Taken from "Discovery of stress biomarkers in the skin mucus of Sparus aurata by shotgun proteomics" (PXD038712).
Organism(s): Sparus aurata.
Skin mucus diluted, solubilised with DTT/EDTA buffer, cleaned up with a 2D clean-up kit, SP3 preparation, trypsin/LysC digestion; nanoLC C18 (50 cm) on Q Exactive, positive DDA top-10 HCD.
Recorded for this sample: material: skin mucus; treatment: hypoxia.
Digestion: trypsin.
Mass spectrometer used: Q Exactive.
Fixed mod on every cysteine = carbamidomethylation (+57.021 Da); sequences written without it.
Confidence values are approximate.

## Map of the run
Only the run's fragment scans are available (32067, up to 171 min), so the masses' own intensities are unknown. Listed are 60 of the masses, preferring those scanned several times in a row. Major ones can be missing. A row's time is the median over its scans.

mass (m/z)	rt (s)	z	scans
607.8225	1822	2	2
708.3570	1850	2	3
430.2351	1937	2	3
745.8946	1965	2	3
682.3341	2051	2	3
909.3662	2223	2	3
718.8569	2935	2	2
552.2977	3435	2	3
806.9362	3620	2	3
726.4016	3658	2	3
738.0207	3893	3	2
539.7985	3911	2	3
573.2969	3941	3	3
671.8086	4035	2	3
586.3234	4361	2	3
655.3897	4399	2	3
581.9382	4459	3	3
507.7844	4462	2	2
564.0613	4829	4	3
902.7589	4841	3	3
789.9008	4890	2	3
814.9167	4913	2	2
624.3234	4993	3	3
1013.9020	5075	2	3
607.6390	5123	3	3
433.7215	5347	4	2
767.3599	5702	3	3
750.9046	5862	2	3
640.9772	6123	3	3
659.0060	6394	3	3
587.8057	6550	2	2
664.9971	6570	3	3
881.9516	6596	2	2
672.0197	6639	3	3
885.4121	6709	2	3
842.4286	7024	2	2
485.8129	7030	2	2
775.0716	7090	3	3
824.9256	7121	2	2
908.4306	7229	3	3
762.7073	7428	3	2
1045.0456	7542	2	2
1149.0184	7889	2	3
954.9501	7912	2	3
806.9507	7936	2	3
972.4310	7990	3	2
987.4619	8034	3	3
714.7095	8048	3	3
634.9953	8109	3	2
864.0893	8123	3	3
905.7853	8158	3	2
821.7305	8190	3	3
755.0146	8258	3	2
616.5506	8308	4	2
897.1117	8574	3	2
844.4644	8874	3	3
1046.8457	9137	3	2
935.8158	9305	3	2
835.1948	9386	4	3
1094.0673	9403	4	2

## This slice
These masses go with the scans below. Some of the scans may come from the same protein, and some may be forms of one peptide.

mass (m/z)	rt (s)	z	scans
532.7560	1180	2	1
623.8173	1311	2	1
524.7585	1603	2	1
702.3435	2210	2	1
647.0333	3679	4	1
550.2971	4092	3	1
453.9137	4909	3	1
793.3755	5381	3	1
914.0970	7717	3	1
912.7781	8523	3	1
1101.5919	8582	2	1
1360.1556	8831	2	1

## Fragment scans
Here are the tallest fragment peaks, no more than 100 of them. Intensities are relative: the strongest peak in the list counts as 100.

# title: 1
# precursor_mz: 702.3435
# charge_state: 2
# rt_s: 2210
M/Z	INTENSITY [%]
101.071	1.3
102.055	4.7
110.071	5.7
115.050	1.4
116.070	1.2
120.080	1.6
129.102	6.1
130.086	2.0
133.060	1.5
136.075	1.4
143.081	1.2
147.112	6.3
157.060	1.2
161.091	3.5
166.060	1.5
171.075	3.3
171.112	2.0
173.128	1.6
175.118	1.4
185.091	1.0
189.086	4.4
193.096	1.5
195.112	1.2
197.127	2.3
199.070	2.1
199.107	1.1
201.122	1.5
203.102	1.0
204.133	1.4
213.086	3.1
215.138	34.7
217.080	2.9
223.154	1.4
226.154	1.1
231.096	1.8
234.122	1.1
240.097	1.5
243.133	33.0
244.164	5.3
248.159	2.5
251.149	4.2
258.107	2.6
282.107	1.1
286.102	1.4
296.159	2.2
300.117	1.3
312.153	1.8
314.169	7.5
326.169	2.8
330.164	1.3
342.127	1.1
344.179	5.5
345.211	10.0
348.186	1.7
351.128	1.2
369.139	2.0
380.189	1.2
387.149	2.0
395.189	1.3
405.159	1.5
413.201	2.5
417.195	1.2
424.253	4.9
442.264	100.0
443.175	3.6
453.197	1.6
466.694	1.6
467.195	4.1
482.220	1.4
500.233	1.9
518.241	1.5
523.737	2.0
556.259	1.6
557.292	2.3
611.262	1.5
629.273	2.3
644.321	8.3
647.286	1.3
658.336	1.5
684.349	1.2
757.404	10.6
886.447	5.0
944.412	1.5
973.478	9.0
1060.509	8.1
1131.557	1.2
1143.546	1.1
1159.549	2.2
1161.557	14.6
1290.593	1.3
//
Match: LETSSELSDPPTK (0.90)
Protein: Protein FAM111A-like (LOC115594854, A0A671VMC5)
Peak assignments: E immonium = 102.055; y1-H2O = 129.102; y1-NH3 = 130.086; y1 = 147.112; int. TS-CO = 161.091; int. TS-H2O = 171.075; int. PT-CO = 171.112; int. LS-CO = 173.128; int. DP-CO = 185.091; int. TS = 189.086; int. PP = 195.112; int. SE-H2O = 199.070; int. PT = 199.107; int. LS = 201.122; int. ET-CO = 203.102; int. DP = 213.086; a2 = 215.138; int. SE = 217.080; int. ET = 231.096; b2 = 243.133; y2 = 248.159; int. SDP-H2O = 282.107; int. PPT = 296.159; int. SDP = 300.117; int. SEL-H2O = 312.153; b3-H2O = 326.169; int. SEL = 330.164; b3 = 344.179; y3 = 345.211; int. ETSS = 405.159; b4-H2O = 413.201; int. SSEL = 417.195; y4-H2O = 424.253; y4 = 442.264; b5-H2O = 500.233; b5 = 518.241; y5 = 557.292; b6-H2O = 629.273; y6 = 644.321; b6 = 647.286; y7 = 757.404; y8 = 886.447; b9-H2O = 944.412; y9 = 973.478; y10 = 1060.509; y11-H2O = 1143.546; y11 = 1161.557; y12 = 1290.593

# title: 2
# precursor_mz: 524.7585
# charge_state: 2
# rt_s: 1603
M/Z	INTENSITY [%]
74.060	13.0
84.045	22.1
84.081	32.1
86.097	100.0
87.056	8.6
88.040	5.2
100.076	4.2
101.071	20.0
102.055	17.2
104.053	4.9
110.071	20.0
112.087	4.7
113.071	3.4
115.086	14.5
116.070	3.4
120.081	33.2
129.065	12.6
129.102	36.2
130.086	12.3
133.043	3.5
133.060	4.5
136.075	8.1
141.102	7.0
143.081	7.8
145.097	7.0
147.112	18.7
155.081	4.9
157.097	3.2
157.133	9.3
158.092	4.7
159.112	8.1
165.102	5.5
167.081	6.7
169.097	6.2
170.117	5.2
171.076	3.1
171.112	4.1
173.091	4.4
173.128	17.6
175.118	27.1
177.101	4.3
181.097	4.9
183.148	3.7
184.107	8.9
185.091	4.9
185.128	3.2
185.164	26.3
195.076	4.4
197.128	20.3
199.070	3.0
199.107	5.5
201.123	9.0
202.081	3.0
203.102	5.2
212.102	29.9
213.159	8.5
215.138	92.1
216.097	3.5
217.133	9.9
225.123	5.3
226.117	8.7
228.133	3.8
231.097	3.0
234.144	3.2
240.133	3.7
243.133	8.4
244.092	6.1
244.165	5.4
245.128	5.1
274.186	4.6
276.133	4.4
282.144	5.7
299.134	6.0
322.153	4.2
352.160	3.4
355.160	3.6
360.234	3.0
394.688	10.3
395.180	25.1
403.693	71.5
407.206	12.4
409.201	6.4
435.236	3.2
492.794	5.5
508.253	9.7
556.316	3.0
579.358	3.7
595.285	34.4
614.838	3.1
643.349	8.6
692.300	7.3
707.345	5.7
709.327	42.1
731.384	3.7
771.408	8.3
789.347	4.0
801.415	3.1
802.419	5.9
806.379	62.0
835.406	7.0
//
Match: EIPNSTTMR (0.99)
Protein: Protein FAM111A-like (LOC115594854, A0A671VMC5)
Peak assignments: T immonium = 74.060; E-H2O immonium = 84.045; L/I immonium = 86.097; N immonium = 87.056; a1 = 102.055; M immonium = 104.053; R-NH3 immonium = 112.087; y1-NH3 = 158.092; y1 = 175.118; int. PN-CO = 184.107; int. TT-H2O = 185.091; int. NS = 202.081; int. TT = 203.102; int. PN = 212.102; a2 = 215.138; b2-H2O = 225.123; b2 = 243.133; int. PNS = 299.134; y7-H2O++ = 394.688; y7-NH3++ = 395.180; y7++ = 403.693; y3 = 407.206; y4 = 508.253; y5 = 595.285; y6-NH3 = 692.300; y6 = 709.327; y7-NH3 = 789.347; y7 = 806.379

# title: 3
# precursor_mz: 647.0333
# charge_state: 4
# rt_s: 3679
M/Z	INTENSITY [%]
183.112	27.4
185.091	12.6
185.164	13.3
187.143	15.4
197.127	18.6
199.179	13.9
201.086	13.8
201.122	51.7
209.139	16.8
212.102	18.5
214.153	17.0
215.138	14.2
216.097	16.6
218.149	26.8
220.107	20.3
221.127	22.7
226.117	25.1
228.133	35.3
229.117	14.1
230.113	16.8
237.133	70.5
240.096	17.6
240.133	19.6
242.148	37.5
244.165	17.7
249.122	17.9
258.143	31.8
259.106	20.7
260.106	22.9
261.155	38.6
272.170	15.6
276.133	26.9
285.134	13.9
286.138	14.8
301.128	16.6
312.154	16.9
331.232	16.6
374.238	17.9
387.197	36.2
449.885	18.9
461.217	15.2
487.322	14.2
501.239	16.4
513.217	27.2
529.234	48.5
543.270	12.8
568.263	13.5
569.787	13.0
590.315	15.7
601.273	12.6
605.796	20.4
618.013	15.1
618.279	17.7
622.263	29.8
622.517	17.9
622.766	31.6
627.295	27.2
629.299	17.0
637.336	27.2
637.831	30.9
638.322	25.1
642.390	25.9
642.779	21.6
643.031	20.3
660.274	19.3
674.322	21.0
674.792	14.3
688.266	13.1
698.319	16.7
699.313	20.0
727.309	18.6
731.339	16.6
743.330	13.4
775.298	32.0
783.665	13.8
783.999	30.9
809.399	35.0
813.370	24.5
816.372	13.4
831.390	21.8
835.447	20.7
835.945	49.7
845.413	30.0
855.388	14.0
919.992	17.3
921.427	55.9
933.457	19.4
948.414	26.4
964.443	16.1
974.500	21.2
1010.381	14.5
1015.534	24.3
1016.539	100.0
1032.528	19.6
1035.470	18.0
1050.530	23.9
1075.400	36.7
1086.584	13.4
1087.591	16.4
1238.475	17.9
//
Match: RENEMDGQDYHFVGSREQMEK (0.90)
Protein: Discs large MAGUK scaffold protein 3 (DLG3, A0A671UMS3)
Peak assignments: y2-H2O = 258.143; y11+++ = 449.885; a4 = 501.239; b4 = 529.234; y10++ = 605.796; prec-NH3++++ = 642.779; prec-NH3++++ isotope = 643.031; b5 = 660.274; y11++ = 674.322; b11++ = 688.266; b6 = 775.298; y13++ = 813.370; y8 = 964.443; b9 = 1075.400; b10 = 1238.475

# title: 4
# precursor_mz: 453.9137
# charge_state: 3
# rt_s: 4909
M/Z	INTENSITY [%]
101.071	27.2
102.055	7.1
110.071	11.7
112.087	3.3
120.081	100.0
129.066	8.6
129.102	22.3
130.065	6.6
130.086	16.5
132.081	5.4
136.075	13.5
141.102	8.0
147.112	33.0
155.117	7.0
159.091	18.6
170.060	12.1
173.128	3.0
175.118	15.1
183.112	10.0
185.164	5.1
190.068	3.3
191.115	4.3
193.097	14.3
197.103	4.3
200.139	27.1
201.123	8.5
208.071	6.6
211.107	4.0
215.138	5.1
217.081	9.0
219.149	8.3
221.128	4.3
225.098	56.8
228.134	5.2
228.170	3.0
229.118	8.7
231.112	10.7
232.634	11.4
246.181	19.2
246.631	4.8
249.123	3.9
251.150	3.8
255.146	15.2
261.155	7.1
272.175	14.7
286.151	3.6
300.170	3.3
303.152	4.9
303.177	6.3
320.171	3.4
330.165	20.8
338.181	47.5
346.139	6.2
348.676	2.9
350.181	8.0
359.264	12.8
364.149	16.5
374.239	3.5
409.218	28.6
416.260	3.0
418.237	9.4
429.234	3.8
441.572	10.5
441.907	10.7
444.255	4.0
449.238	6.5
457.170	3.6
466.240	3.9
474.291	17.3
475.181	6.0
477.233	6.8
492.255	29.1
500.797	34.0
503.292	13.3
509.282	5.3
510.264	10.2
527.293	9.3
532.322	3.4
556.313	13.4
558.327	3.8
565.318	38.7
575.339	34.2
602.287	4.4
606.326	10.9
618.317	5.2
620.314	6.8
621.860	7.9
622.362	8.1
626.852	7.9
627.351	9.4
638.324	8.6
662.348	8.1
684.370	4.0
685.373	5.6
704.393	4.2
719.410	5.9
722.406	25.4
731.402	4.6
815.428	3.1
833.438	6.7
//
Match: SHLATQFTDLVK (0.99)
Protein: Protein FAM111A-like (LOC115594854, A0A671VMC5)
Peak assignments: Q immonium = 101.071; H immonium = 110.071; F immonium = 120.081; y1-H2O = 129.102; y1-NH3 = 130.086; y1 = 147.112; a2 = 197.103; int. DL-CO = 201.123; int. TD = 217.081; int. FT-CO = 221.128; b2 = 225.098; y2-H2O = 228.170; int. DL = 229.118; int. FT-H2O = 231.112; y2 = 246.181; b5-H2O++ = 246.631; int. FT = 249.123; int. HL = 251.150; b3-H2O = 320.171; int. TDL = 330.165; b3 = 338.181; int. FTD-H2O = 346.139; y3 = 359.264; int. FTD = 364.149; b4 = 409.218; int. TDLV = 429.234; y4 = 474.291; int. FTDL = 477.233; b5-H2O = 492.255; b5 = 510.264; y5 = 575.339; b6-H2O = 620.314; b6 = 638.324; y6-H2O = 704.393; y6 = 722.406; y7-NH3 = 833.438
Further peaks fit a co-eluting peptide: NLELRLDSLQR (3+, m/z 452.92): y1 = 175.118; b2 = 228.134; y2 = 303.177; y3 = 416.260; y4 = 503.292; y5 = 618.317; y6 = 731.402

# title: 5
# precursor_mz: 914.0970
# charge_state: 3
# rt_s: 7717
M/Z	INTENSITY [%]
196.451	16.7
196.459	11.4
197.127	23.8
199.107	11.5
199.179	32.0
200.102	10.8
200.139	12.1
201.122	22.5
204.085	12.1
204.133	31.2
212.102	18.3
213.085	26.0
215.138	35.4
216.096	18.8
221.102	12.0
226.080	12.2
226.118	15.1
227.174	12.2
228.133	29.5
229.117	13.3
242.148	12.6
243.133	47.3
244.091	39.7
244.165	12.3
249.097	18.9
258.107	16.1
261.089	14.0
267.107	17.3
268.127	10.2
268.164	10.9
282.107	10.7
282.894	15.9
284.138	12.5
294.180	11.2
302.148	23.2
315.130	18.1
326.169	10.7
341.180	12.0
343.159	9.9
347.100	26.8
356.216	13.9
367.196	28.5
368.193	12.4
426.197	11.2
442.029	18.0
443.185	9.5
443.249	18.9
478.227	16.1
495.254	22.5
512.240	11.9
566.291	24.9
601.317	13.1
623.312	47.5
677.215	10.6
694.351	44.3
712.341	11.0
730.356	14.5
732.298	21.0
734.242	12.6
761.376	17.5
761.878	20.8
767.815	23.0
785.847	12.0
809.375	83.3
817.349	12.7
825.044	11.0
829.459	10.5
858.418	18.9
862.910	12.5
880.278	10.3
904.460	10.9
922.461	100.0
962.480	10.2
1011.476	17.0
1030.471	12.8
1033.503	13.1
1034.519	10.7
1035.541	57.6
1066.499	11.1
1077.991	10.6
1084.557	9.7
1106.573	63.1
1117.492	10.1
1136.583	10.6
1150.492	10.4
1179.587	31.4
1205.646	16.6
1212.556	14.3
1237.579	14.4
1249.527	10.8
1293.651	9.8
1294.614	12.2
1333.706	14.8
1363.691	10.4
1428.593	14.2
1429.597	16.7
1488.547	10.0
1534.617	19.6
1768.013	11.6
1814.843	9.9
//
Match: unassigned

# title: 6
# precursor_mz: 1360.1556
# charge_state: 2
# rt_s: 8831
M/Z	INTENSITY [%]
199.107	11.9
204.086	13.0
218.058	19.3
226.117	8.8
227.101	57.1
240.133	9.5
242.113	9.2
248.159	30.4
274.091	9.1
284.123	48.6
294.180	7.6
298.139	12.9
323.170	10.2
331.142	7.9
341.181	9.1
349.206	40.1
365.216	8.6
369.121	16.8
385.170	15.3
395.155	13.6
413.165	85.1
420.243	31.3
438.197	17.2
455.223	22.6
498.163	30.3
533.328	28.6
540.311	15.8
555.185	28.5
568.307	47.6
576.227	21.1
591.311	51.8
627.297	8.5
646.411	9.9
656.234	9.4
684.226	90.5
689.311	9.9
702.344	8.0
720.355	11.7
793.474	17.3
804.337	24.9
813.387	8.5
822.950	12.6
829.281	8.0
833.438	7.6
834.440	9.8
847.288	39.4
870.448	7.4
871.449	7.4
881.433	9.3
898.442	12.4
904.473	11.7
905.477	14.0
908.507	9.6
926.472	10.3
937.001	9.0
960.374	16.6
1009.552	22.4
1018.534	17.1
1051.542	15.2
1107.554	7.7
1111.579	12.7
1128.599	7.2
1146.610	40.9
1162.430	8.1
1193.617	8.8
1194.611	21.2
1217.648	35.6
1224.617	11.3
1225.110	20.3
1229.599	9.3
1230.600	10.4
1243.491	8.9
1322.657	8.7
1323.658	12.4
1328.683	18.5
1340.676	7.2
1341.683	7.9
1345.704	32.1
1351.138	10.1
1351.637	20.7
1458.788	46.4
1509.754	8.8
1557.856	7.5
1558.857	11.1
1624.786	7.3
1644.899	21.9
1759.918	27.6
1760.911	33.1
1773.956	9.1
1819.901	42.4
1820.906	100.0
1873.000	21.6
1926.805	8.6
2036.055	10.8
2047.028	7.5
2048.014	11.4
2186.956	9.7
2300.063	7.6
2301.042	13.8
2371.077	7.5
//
Match: CQ(-nh3)PEGEYLDSVIQAHTDFILATTK (0.90)
Protein: Isoleucine--tRNA ligase, cytoplasmic (IARS1, A0A671U5C9)
Peak assignments: int. PE-CO = 199.107; int. PE = 227.101; y2 = 248.159; int. PEG = 284.123; y3 = 349.206; b3 = 369.121; int. Q(-nh3)PEG = 395.155; int. PEGE = 413.165; y4 = 420.243; b4 = 498.163; y5 = 533.328; b5 = 555.185; int. PEGEY = 576.227; y6 = 646.411; a6 = 656.234; b6 = 684.226; int. PEGEYL = 689.311; y7 = 793.474; y15++ = 822.950; b7-H2O = 829.281; b7 = 847.288; y16-H2O++ = 871.449; y8 = 908.507; y17++ = 937.001; b8 = 960.374; y9 = 1009.552; y18++ = 1018.534; y10-H2O = 1128.599; y10 = 1146.610; b10 = 1162.430; y11 = 1217.648; y22++ = 1224.617; y22++ isotope = 1225.110; b11-H2O = 1243.491; y12-NH3 = 1328.683; y12 = 1345.704; prec-H2O++ = 1351.138; prec-NH3++ = 1351.637; y13 = 1458.788; y14 = 1557.856; y14 isotope = 1558.857; y15 = 1644.899; y16 = 1759.918; y16 isotope = 1760.911; y17 = 1873.000; b17 = 1926.805; y18 = 2036.055; b19 = 2186.956; b20 = 2300.063; b21 = 2371.077

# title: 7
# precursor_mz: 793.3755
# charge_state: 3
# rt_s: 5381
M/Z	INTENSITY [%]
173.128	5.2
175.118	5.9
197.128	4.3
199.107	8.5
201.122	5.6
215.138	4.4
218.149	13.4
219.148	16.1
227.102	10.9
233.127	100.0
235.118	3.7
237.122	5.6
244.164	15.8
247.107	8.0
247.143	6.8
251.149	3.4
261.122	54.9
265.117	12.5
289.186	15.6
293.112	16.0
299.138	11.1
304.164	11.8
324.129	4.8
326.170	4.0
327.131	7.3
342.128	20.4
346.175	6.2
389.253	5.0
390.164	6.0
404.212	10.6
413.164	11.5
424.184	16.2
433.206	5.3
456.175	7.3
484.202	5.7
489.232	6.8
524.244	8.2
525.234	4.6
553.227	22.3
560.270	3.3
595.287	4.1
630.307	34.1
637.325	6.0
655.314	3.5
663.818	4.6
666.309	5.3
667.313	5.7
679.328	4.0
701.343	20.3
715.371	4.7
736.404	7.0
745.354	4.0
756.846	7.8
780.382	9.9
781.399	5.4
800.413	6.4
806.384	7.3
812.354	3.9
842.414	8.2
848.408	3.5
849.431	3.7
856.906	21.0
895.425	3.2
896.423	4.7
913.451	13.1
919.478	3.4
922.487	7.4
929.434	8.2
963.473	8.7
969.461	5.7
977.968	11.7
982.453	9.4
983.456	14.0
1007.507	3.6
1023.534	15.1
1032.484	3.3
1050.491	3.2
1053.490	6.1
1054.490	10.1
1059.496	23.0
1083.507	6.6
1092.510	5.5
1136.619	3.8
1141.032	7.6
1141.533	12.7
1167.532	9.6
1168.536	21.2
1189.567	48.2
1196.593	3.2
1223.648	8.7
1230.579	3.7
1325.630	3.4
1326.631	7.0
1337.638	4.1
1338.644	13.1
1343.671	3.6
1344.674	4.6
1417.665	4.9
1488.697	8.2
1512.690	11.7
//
Match: PYYEITVGEHPEYVAPEDAAK (0.99)
Protein: Heat shock protein 14 (HSPA14, A0A671WJS2)
Peak assignments: int. IT-H2O = 197.128; int. PE-CO = 199.107; y2-NH3 = 201.122; int. IT = 215.138; y2 = 218.149; int. PE = 227.102; a2 = 233.127; int. HP = 235.118; b2 = 261.122; int. YE-CO = 265.117; y3 = 289.186; int. YE = 293.112; int. YY-CO = 299.138; int. GEH = 324.129; int. YY = 327.131; int. PED = 342.128; int. PEY = 390.164; y4 = 404.212; int. APED = 413.164; b3 = 424.184; int. YYE = 456.175; int. PEDAA = 484.202; int. PEYV = 489.232; a4 = 525.234; b4 = 553.227; int. PEYVA = 560.270; y6 = 630.307; y12++ = 663.818; b5 = 666.309; y7 = 701.343; y14++ = 756.846; y8 = 800.413; y15++ = 806.384; b7-H2O = 848.408; y16++ = 856.906; y17++ = 913.451; y9 = 963.473; y18-NH3++ = 969.461; y18++ = 977.968; y19-H2O++ = 1050.491; y19++ = 1059.496; y10 = 1092.510; y20++ = 1141.032; y20++ isotope = 1141.533; y12 = 1326.631; y14 = 1512.690

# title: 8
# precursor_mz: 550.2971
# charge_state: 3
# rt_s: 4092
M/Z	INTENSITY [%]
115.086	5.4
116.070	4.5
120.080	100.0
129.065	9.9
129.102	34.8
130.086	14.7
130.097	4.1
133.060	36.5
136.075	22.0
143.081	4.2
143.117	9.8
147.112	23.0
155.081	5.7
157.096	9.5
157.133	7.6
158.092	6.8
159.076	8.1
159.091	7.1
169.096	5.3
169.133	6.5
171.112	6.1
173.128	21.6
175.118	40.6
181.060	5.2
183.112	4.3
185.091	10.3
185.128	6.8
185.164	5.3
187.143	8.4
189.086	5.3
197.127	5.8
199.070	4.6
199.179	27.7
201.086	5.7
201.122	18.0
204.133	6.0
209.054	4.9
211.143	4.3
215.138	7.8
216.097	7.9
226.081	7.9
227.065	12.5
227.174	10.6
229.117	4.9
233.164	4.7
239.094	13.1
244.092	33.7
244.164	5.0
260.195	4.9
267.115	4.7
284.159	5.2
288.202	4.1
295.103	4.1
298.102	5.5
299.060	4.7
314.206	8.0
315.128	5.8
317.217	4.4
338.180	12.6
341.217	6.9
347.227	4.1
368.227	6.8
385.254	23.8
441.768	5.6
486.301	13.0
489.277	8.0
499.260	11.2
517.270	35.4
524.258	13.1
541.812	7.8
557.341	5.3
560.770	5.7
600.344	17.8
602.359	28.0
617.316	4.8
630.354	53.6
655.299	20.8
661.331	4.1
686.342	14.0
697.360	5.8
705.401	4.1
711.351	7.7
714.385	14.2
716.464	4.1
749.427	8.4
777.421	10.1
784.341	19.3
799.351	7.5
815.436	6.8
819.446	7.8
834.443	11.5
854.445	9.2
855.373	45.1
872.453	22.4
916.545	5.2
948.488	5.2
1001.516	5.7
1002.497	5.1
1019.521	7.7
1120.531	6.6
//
Match: RVSSSIFGTNNTPLR (0.99)
Protein: Isoleucine--tRNA ligase, cytoplasmic (IARS1, A0A671U5C9)
Peak assignments: b2-NH3++ = 120.080; y1-NH3 = 158.092; y1 = 175.118; y2 = 288.202; y3-NH3 = 368.227; y3 = 385.254; y4 = 486.301; a5 = 489.277; b5-H2O = 499.260; b5 = 517.270; y5 = 600.344; a6 = 602.359; b6 = 630.354; y13++ = 697.360; y6 = 714.385; a7 = 749.427; b7 = 777.421; y7 = 815.436; b8 = 834.443; y8-H2O = 854.445; y8 = 872.453; y9-H2O = 1001.516; y9-NH3 = 1002.497; y9 = 1019.521

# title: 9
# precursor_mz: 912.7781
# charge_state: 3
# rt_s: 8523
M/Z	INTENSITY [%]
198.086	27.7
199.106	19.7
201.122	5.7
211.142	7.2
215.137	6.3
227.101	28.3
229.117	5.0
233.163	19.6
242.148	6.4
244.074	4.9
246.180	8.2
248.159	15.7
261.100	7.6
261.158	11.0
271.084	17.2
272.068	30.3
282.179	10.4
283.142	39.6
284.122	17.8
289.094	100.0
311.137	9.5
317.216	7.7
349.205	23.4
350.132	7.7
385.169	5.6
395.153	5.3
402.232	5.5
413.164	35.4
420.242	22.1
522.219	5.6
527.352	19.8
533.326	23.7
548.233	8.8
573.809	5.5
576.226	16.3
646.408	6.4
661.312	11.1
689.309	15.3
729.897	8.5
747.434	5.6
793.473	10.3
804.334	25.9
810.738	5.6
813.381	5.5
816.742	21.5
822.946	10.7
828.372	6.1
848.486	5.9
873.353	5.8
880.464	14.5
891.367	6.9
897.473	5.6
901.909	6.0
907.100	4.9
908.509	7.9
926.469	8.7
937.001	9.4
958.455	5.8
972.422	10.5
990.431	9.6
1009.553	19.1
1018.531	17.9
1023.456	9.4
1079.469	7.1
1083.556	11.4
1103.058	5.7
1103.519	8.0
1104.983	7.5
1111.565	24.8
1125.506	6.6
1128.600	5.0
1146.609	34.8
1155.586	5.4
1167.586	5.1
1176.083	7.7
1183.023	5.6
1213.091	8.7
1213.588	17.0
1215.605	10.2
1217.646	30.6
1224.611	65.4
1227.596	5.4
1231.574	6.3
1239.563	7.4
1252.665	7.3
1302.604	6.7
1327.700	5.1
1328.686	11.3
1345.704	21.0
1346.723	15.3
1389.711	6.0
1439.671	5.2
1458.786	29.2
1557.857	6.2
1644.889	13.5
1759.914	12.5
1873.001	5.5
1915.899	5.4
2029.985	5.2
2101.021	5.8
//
Against scan 6, this peptide measures about 17.02 Da heavier. Shared peaks include scan 6's y14, y15, y15++, y16, y17, y17++, y18++ and y22++.
Match: CQPEGEYLDSVIQAHTDFILATTK (0.99)
Protein: Isoleucine--tRNA ligase, cytoplasmic (IARS1, A0A671U5C9)
Peak assignments: int. PE-CO = 199.106; int. LD-CO = 201.122; int. PE = 227.101; int. LD = 229.117; int. FI-CO = 233.163; int. IQ = 242.148; y2 = 248.159; a2 = 261.100; int. FI = 261.158; b2-H2O = 271.084; b2-NH3 = 272.068; int. PEG = 284.122; b2 = 289.094; y3 = 349.205; int. GEY = 350.132; y4-H2O = 402.232; int. PEGE = 413.164; y4 = 420.242; y5 = 533.326; y10++ = 573.809; int. PEGEY = 576.226; y6 = 646.408; int. PEGEYL = 689.309; y13++ = 729.897; y7 = 793.473; y22+++ = 816.742; y15++ = 822.946; y16++ = 880.464; prec-NH3+++ = 907.100; y8 = 908.509; y17++ = 937.001; b17++ = 972.422; y9 = 1009.553; y18++ = 1018.531; y20-NH3++ = 1103.058; y20++ = 1111.565; y10-H2O = 1128.600; y10 = 1146.609; y21++ = 1176.083; y22-H2O++ = 1215.605; y11 = 1217.646; y22++ = 1224.611; y12-H2O = 1327.700; y12-NH3 = 1328.686; y12 = 1345.704; y13 = 1458.786; y14 = 1557.857; y15 = 1644.889; y16 = 1759.914; y17 = 1873.001

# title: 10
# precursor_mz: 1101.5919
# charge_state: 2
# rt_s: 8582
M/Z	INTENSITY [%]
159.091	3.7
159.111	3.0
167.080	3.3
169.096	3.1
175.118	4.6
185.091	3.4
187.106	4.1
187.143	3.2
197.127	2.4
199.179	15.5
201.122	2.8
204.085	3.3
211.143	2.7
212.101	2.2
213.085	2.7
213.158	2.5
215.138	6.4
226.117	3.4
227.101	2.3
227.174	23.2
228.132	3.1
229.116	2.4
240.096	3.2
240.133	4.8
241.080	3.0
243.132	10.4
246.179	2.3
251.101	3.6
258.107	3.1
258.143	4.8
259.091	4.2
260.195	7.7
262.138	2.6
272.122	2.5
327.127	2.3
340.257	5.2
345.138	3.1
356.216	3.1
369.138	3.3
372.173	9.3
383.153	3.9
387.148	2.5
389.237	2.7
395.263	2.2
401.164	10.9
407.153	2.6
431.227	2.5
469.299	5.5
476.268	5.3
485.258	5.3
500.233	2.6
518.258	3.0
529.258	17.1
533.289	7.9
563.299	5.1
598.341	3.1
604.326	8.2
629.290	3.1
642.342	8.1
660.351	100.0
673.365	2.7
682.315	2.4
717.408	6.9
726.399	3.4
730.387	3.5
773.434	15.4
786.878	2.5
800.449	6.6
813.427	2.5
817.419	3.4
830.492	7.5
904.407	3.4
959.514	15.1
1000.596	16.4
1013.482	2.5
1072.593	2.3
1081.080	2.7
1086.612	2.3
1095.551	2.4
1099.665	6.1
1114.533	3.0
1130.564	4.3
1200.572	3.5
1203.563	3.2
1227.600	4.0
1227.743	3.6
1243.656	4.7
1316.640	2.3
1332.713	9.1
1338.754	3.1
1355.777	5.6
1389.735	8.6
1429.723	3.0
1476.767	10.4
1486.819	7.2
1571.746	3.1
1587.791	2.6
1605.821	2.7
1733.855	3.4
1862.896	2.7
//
Match: LIIEEQSGPYIWIPSSEKL (0.99)
Protein: Discs large MAGUK scaffold protein 3 (DLG3, A0A671UMS3)
Peak assignments: W immonium = 159.091; int. PS-H2O = 167.080; int. PS = 185.091; a2 = 199.179; int. IP = 211.143; int. IE-CO = 215.138; b2 = 227.174; int. EQ-H2O = 240.096; int. EK-H2O = 240.133; int. EE-H2O = 241.080; int. IE = 243.132; int. EQ = 258.107; int. EK = 258.143; int. EE = 259.091; y2 = 260.195; int. PSS = 272.122; int. EQS-H2O = 327.127; b3 = 340.257; int. EQS = 345.138; int. IIE = 356.216; int. EEQ-H2O = 369.138; int. IEE = 372.173; int. EEQ = 387.148; y3 = 389.237; int. PSSE = 401.164; int. GPYI = 431.227; b4 = 469.299; y4 = 476.268; int. IIEE = 485.258; int. IEEQ = 500.233; int. PSSEK = 529.258; y5 = 563.299; b5 = 598.341; y6-H2O = 642.342; y6 = 660.351; int. PYIWI = 673.365; b6 = 726.399; y7 = 773.434; b7 = 813.427; y8 = 959.514; y9 = 1072.593; b10 = 1130.564; b11 = 1243.656; y11 = 1332.713; y12 = 1389.735; b12 = 1429.723; y13 = 1476.767; y14-NH3 = 1587.791; y15 = 1733.855; y16 = 1862.896

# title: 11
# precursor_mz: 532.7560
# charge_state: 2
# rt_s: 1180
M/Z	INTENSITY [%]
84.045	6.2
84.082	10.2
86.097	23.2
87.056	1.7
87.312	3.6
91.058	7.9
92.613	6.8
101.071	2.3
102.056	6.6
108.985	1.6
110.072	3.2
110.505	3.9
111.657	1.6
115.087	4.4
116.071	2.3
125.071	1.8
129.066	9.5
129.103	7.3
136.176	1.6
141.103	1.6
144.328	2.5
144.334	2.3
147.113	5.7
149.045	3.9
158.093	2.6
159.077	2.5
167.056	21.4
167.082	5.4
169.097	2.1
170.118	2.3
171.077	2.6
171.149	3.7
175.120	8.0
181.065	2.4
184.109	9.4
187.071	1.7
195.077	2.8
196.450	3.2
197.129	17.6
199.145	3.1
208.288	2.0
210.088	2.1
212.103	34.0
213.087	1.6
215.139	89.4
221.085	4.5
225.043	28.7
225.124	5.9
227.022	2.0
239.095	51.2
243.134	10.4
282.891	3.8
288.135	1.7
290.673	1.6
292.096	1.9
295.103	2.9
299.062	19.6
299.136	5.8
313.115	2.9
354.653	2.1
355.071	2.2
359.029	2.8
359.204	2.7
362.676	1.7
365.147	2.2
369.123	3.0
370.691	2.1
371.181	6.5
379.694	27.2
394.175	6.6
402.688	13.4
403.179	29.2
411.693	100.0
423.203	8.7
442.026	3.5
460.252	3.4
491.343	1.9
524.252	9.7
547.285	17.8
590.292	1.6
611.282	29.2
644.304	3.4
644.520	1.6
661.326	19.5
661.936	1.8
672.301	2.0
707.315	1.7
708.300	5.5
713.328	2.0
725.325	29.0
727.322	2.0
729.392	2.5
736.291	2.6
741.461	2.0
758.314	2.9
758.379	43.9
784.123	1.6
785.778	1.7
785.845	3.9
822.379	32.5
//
Compared with scan 2, this peptide measures about 15.99 Da heavier. Shared peaks include scan 2's b2 and y1. Shifted by that mass: scan 2's y3 to 423.203, y4 to 524.252, y5 to 611.282, y6 to 725.325, y7 to 822.379.
Match: EIPNSTTM(ox)R (0.99)
Protein: Protein FAM111A-like (LOC115594854, A0A671VMC5)
Peak assignments: E-H2O immonium = 84.045; L/I immonium = 86.097; N immonium = 87.056; a1 = 102.056; y1-NH3 = 158.093; y1 = 175.120; int. PN-CO = 184.109; int. PN = 212.103; a2 = 215.139; b2-H2O = 225.124; b2 = 243.134; int. PNS = 299.136; y6-NH3++ = 354.653; y3-CH4SO = 359.204; y7-CH4SO++ = 379.694; y7-H2O++ = 402.688; y7-NH3++ = 403.179; y7++ = 411.693; y3 = 423.203; y4-CH4SO = 460.252; y4 = 524.252; y5-CH4SO = 547.285; y5 = 611.282; y6-CH4SO = 661.326; y6-H2O = 707.315; y6-NH3 = 708.300; y6 = 725.325; y7-CH4SO = 758.379; y7 = 822.379

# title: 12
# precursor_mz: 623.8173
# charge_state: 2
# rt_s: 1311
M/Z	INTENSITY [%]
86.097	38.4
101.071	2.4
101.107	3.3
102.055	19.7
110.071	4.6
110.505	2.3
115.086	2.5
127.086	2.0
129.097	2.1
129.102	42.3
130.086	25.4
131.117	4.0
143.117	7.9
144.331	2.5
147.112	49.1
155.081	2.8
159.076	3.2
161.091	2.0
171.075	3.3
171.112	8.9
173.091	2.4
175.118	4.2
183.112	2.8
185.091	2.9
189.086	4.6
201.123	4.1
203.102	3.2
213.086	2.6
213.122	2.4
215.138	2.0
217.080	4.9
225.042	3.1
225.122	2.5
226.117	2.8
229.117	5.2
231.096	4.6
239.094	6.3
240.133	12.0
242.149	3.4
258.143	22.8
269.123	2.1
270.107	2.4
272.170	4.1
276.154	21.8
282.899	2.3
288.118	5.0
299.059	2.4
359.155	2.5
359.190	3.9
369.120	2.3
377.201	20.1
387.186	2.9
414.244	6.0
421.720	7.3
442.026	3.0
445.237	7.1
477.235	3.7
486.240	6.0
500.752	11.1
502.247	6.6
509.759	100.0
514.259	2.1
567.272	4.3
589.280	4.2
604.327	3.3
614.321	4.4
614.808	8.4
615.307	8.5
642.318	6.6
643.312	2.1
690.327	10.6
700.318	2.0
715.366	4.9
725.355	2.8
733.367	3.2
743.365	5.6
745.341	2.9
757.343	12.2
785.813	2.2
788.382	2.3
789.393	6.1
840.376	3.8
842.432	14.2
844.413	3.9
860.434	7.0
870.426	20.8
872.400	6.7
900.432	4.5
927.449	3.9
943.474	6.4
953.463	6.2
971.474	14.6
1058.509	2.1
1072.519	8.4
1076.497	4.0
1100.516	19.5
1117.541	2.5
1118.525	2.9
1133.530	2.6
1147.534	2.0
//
Match: LDEREGGITEK (0.90)
Protein: Triosephosphate isomerase (TPI1, A0A671Y7U2)
Peak assignments: L/I immonium = 86.097; K immonium = 101.107; E immonium = 102.055; y1-H2O = 129.102; y1-NH3 = 130.086; y1 = 147.112; a2 = 201.123; int. TE-CO = 203.102; int. TE-H2O = 213.086; int. IT = 215.138; b2 = 229.117; int. TE = 231.096; y2-H2O = 258.143; y2 = 276.154; y3-H2O = 359.190; y3 = 377.201; y8++ = 445.237; b9-H2O++ = 477.235; b9++ = 486.240; y9-H2O++ = 500.752; y9++ = 509.759; b4 = 514.259; y10++ = 567.272; y6 = 604.327; prec-H2O++ = 614.808; prec-H2O++ isotope = 615.307; b6 = 700.318; y7 = 733.367; b7 = 757.343; a8 = 842.432; b8 = 870.426; a9 = 943.474; b9-H2O = 953.463; b9 = 971.474; a10 = 1072.519; b10 = 1100.516; y10 = 1133.530
Further peaks fit a co-eluting peptide: VASEAVTSPEEK (2+, m/z 623.81): b2 = 171.112; b4 = 387.186; y4 = 502.247; y5 = 589.280; y6 = 690.327; y7 = 789.393; y8 = 860.434; y10 = 1076.497; y11 = 1147.534

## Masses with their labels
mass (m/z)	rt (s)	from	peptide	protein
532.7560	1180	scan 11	EIPNSTTM(ox)R	Protein FAM111A-like (A0A671VMC5)
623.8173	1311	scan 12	LDEREGGITEK	TPI1
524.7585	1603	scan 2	EIPNSTTMR	Protein FAM111A-like (A0A671VMC5)
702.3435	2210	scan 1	LETSSELSDPPTK	Protein FAM111A-like (A0A671VMC5)
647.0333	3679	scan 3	RENEMDGQDYHFVGSREQMEK	DLG3
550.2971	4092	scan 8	RVSSSIFGTNNTPLR	IARS1
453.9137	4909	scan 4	SHLATQFTDLVK	Protein FAM111A-like (A0A671VMC5)
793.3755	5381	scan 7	PYYEITVGEHPEYVAPEDAAK	HSPA14
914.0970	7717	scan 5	unknown	-
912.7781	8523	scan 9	CQPEGEYLDSVIQAHTDFILATTK	IARS1
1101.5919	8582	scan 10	LIIEEQSGPYIWIPSSEKL	DLG3
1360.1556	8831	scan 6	CQ(-nh3)PEGEYLDSVIQAHTDFILATTK	IARS1

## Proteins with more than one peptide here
- Scans 1, 2, 4 and 11: 3 peptides of Protein FAM111A-like (LOC115594854, A0A671VMC5). These scans cover residues 32-44 and 315-335 of its 691 residues.
- Scans 3 and 10: 2 peptides of Discs large MAGUK scaffold protein 3 (DLG3, A0A671UMS3). These scans cover residues 734-754 and 869-887 of its 887 residues.
- Scans 6, 8 and 9: 2 peptides of Isoleucine--tRNA ligase, cytoplasmic (IARS1, A0A671U5C9). These scans cover residues 1041-1064 and 1147-1161 of its 1294 residues.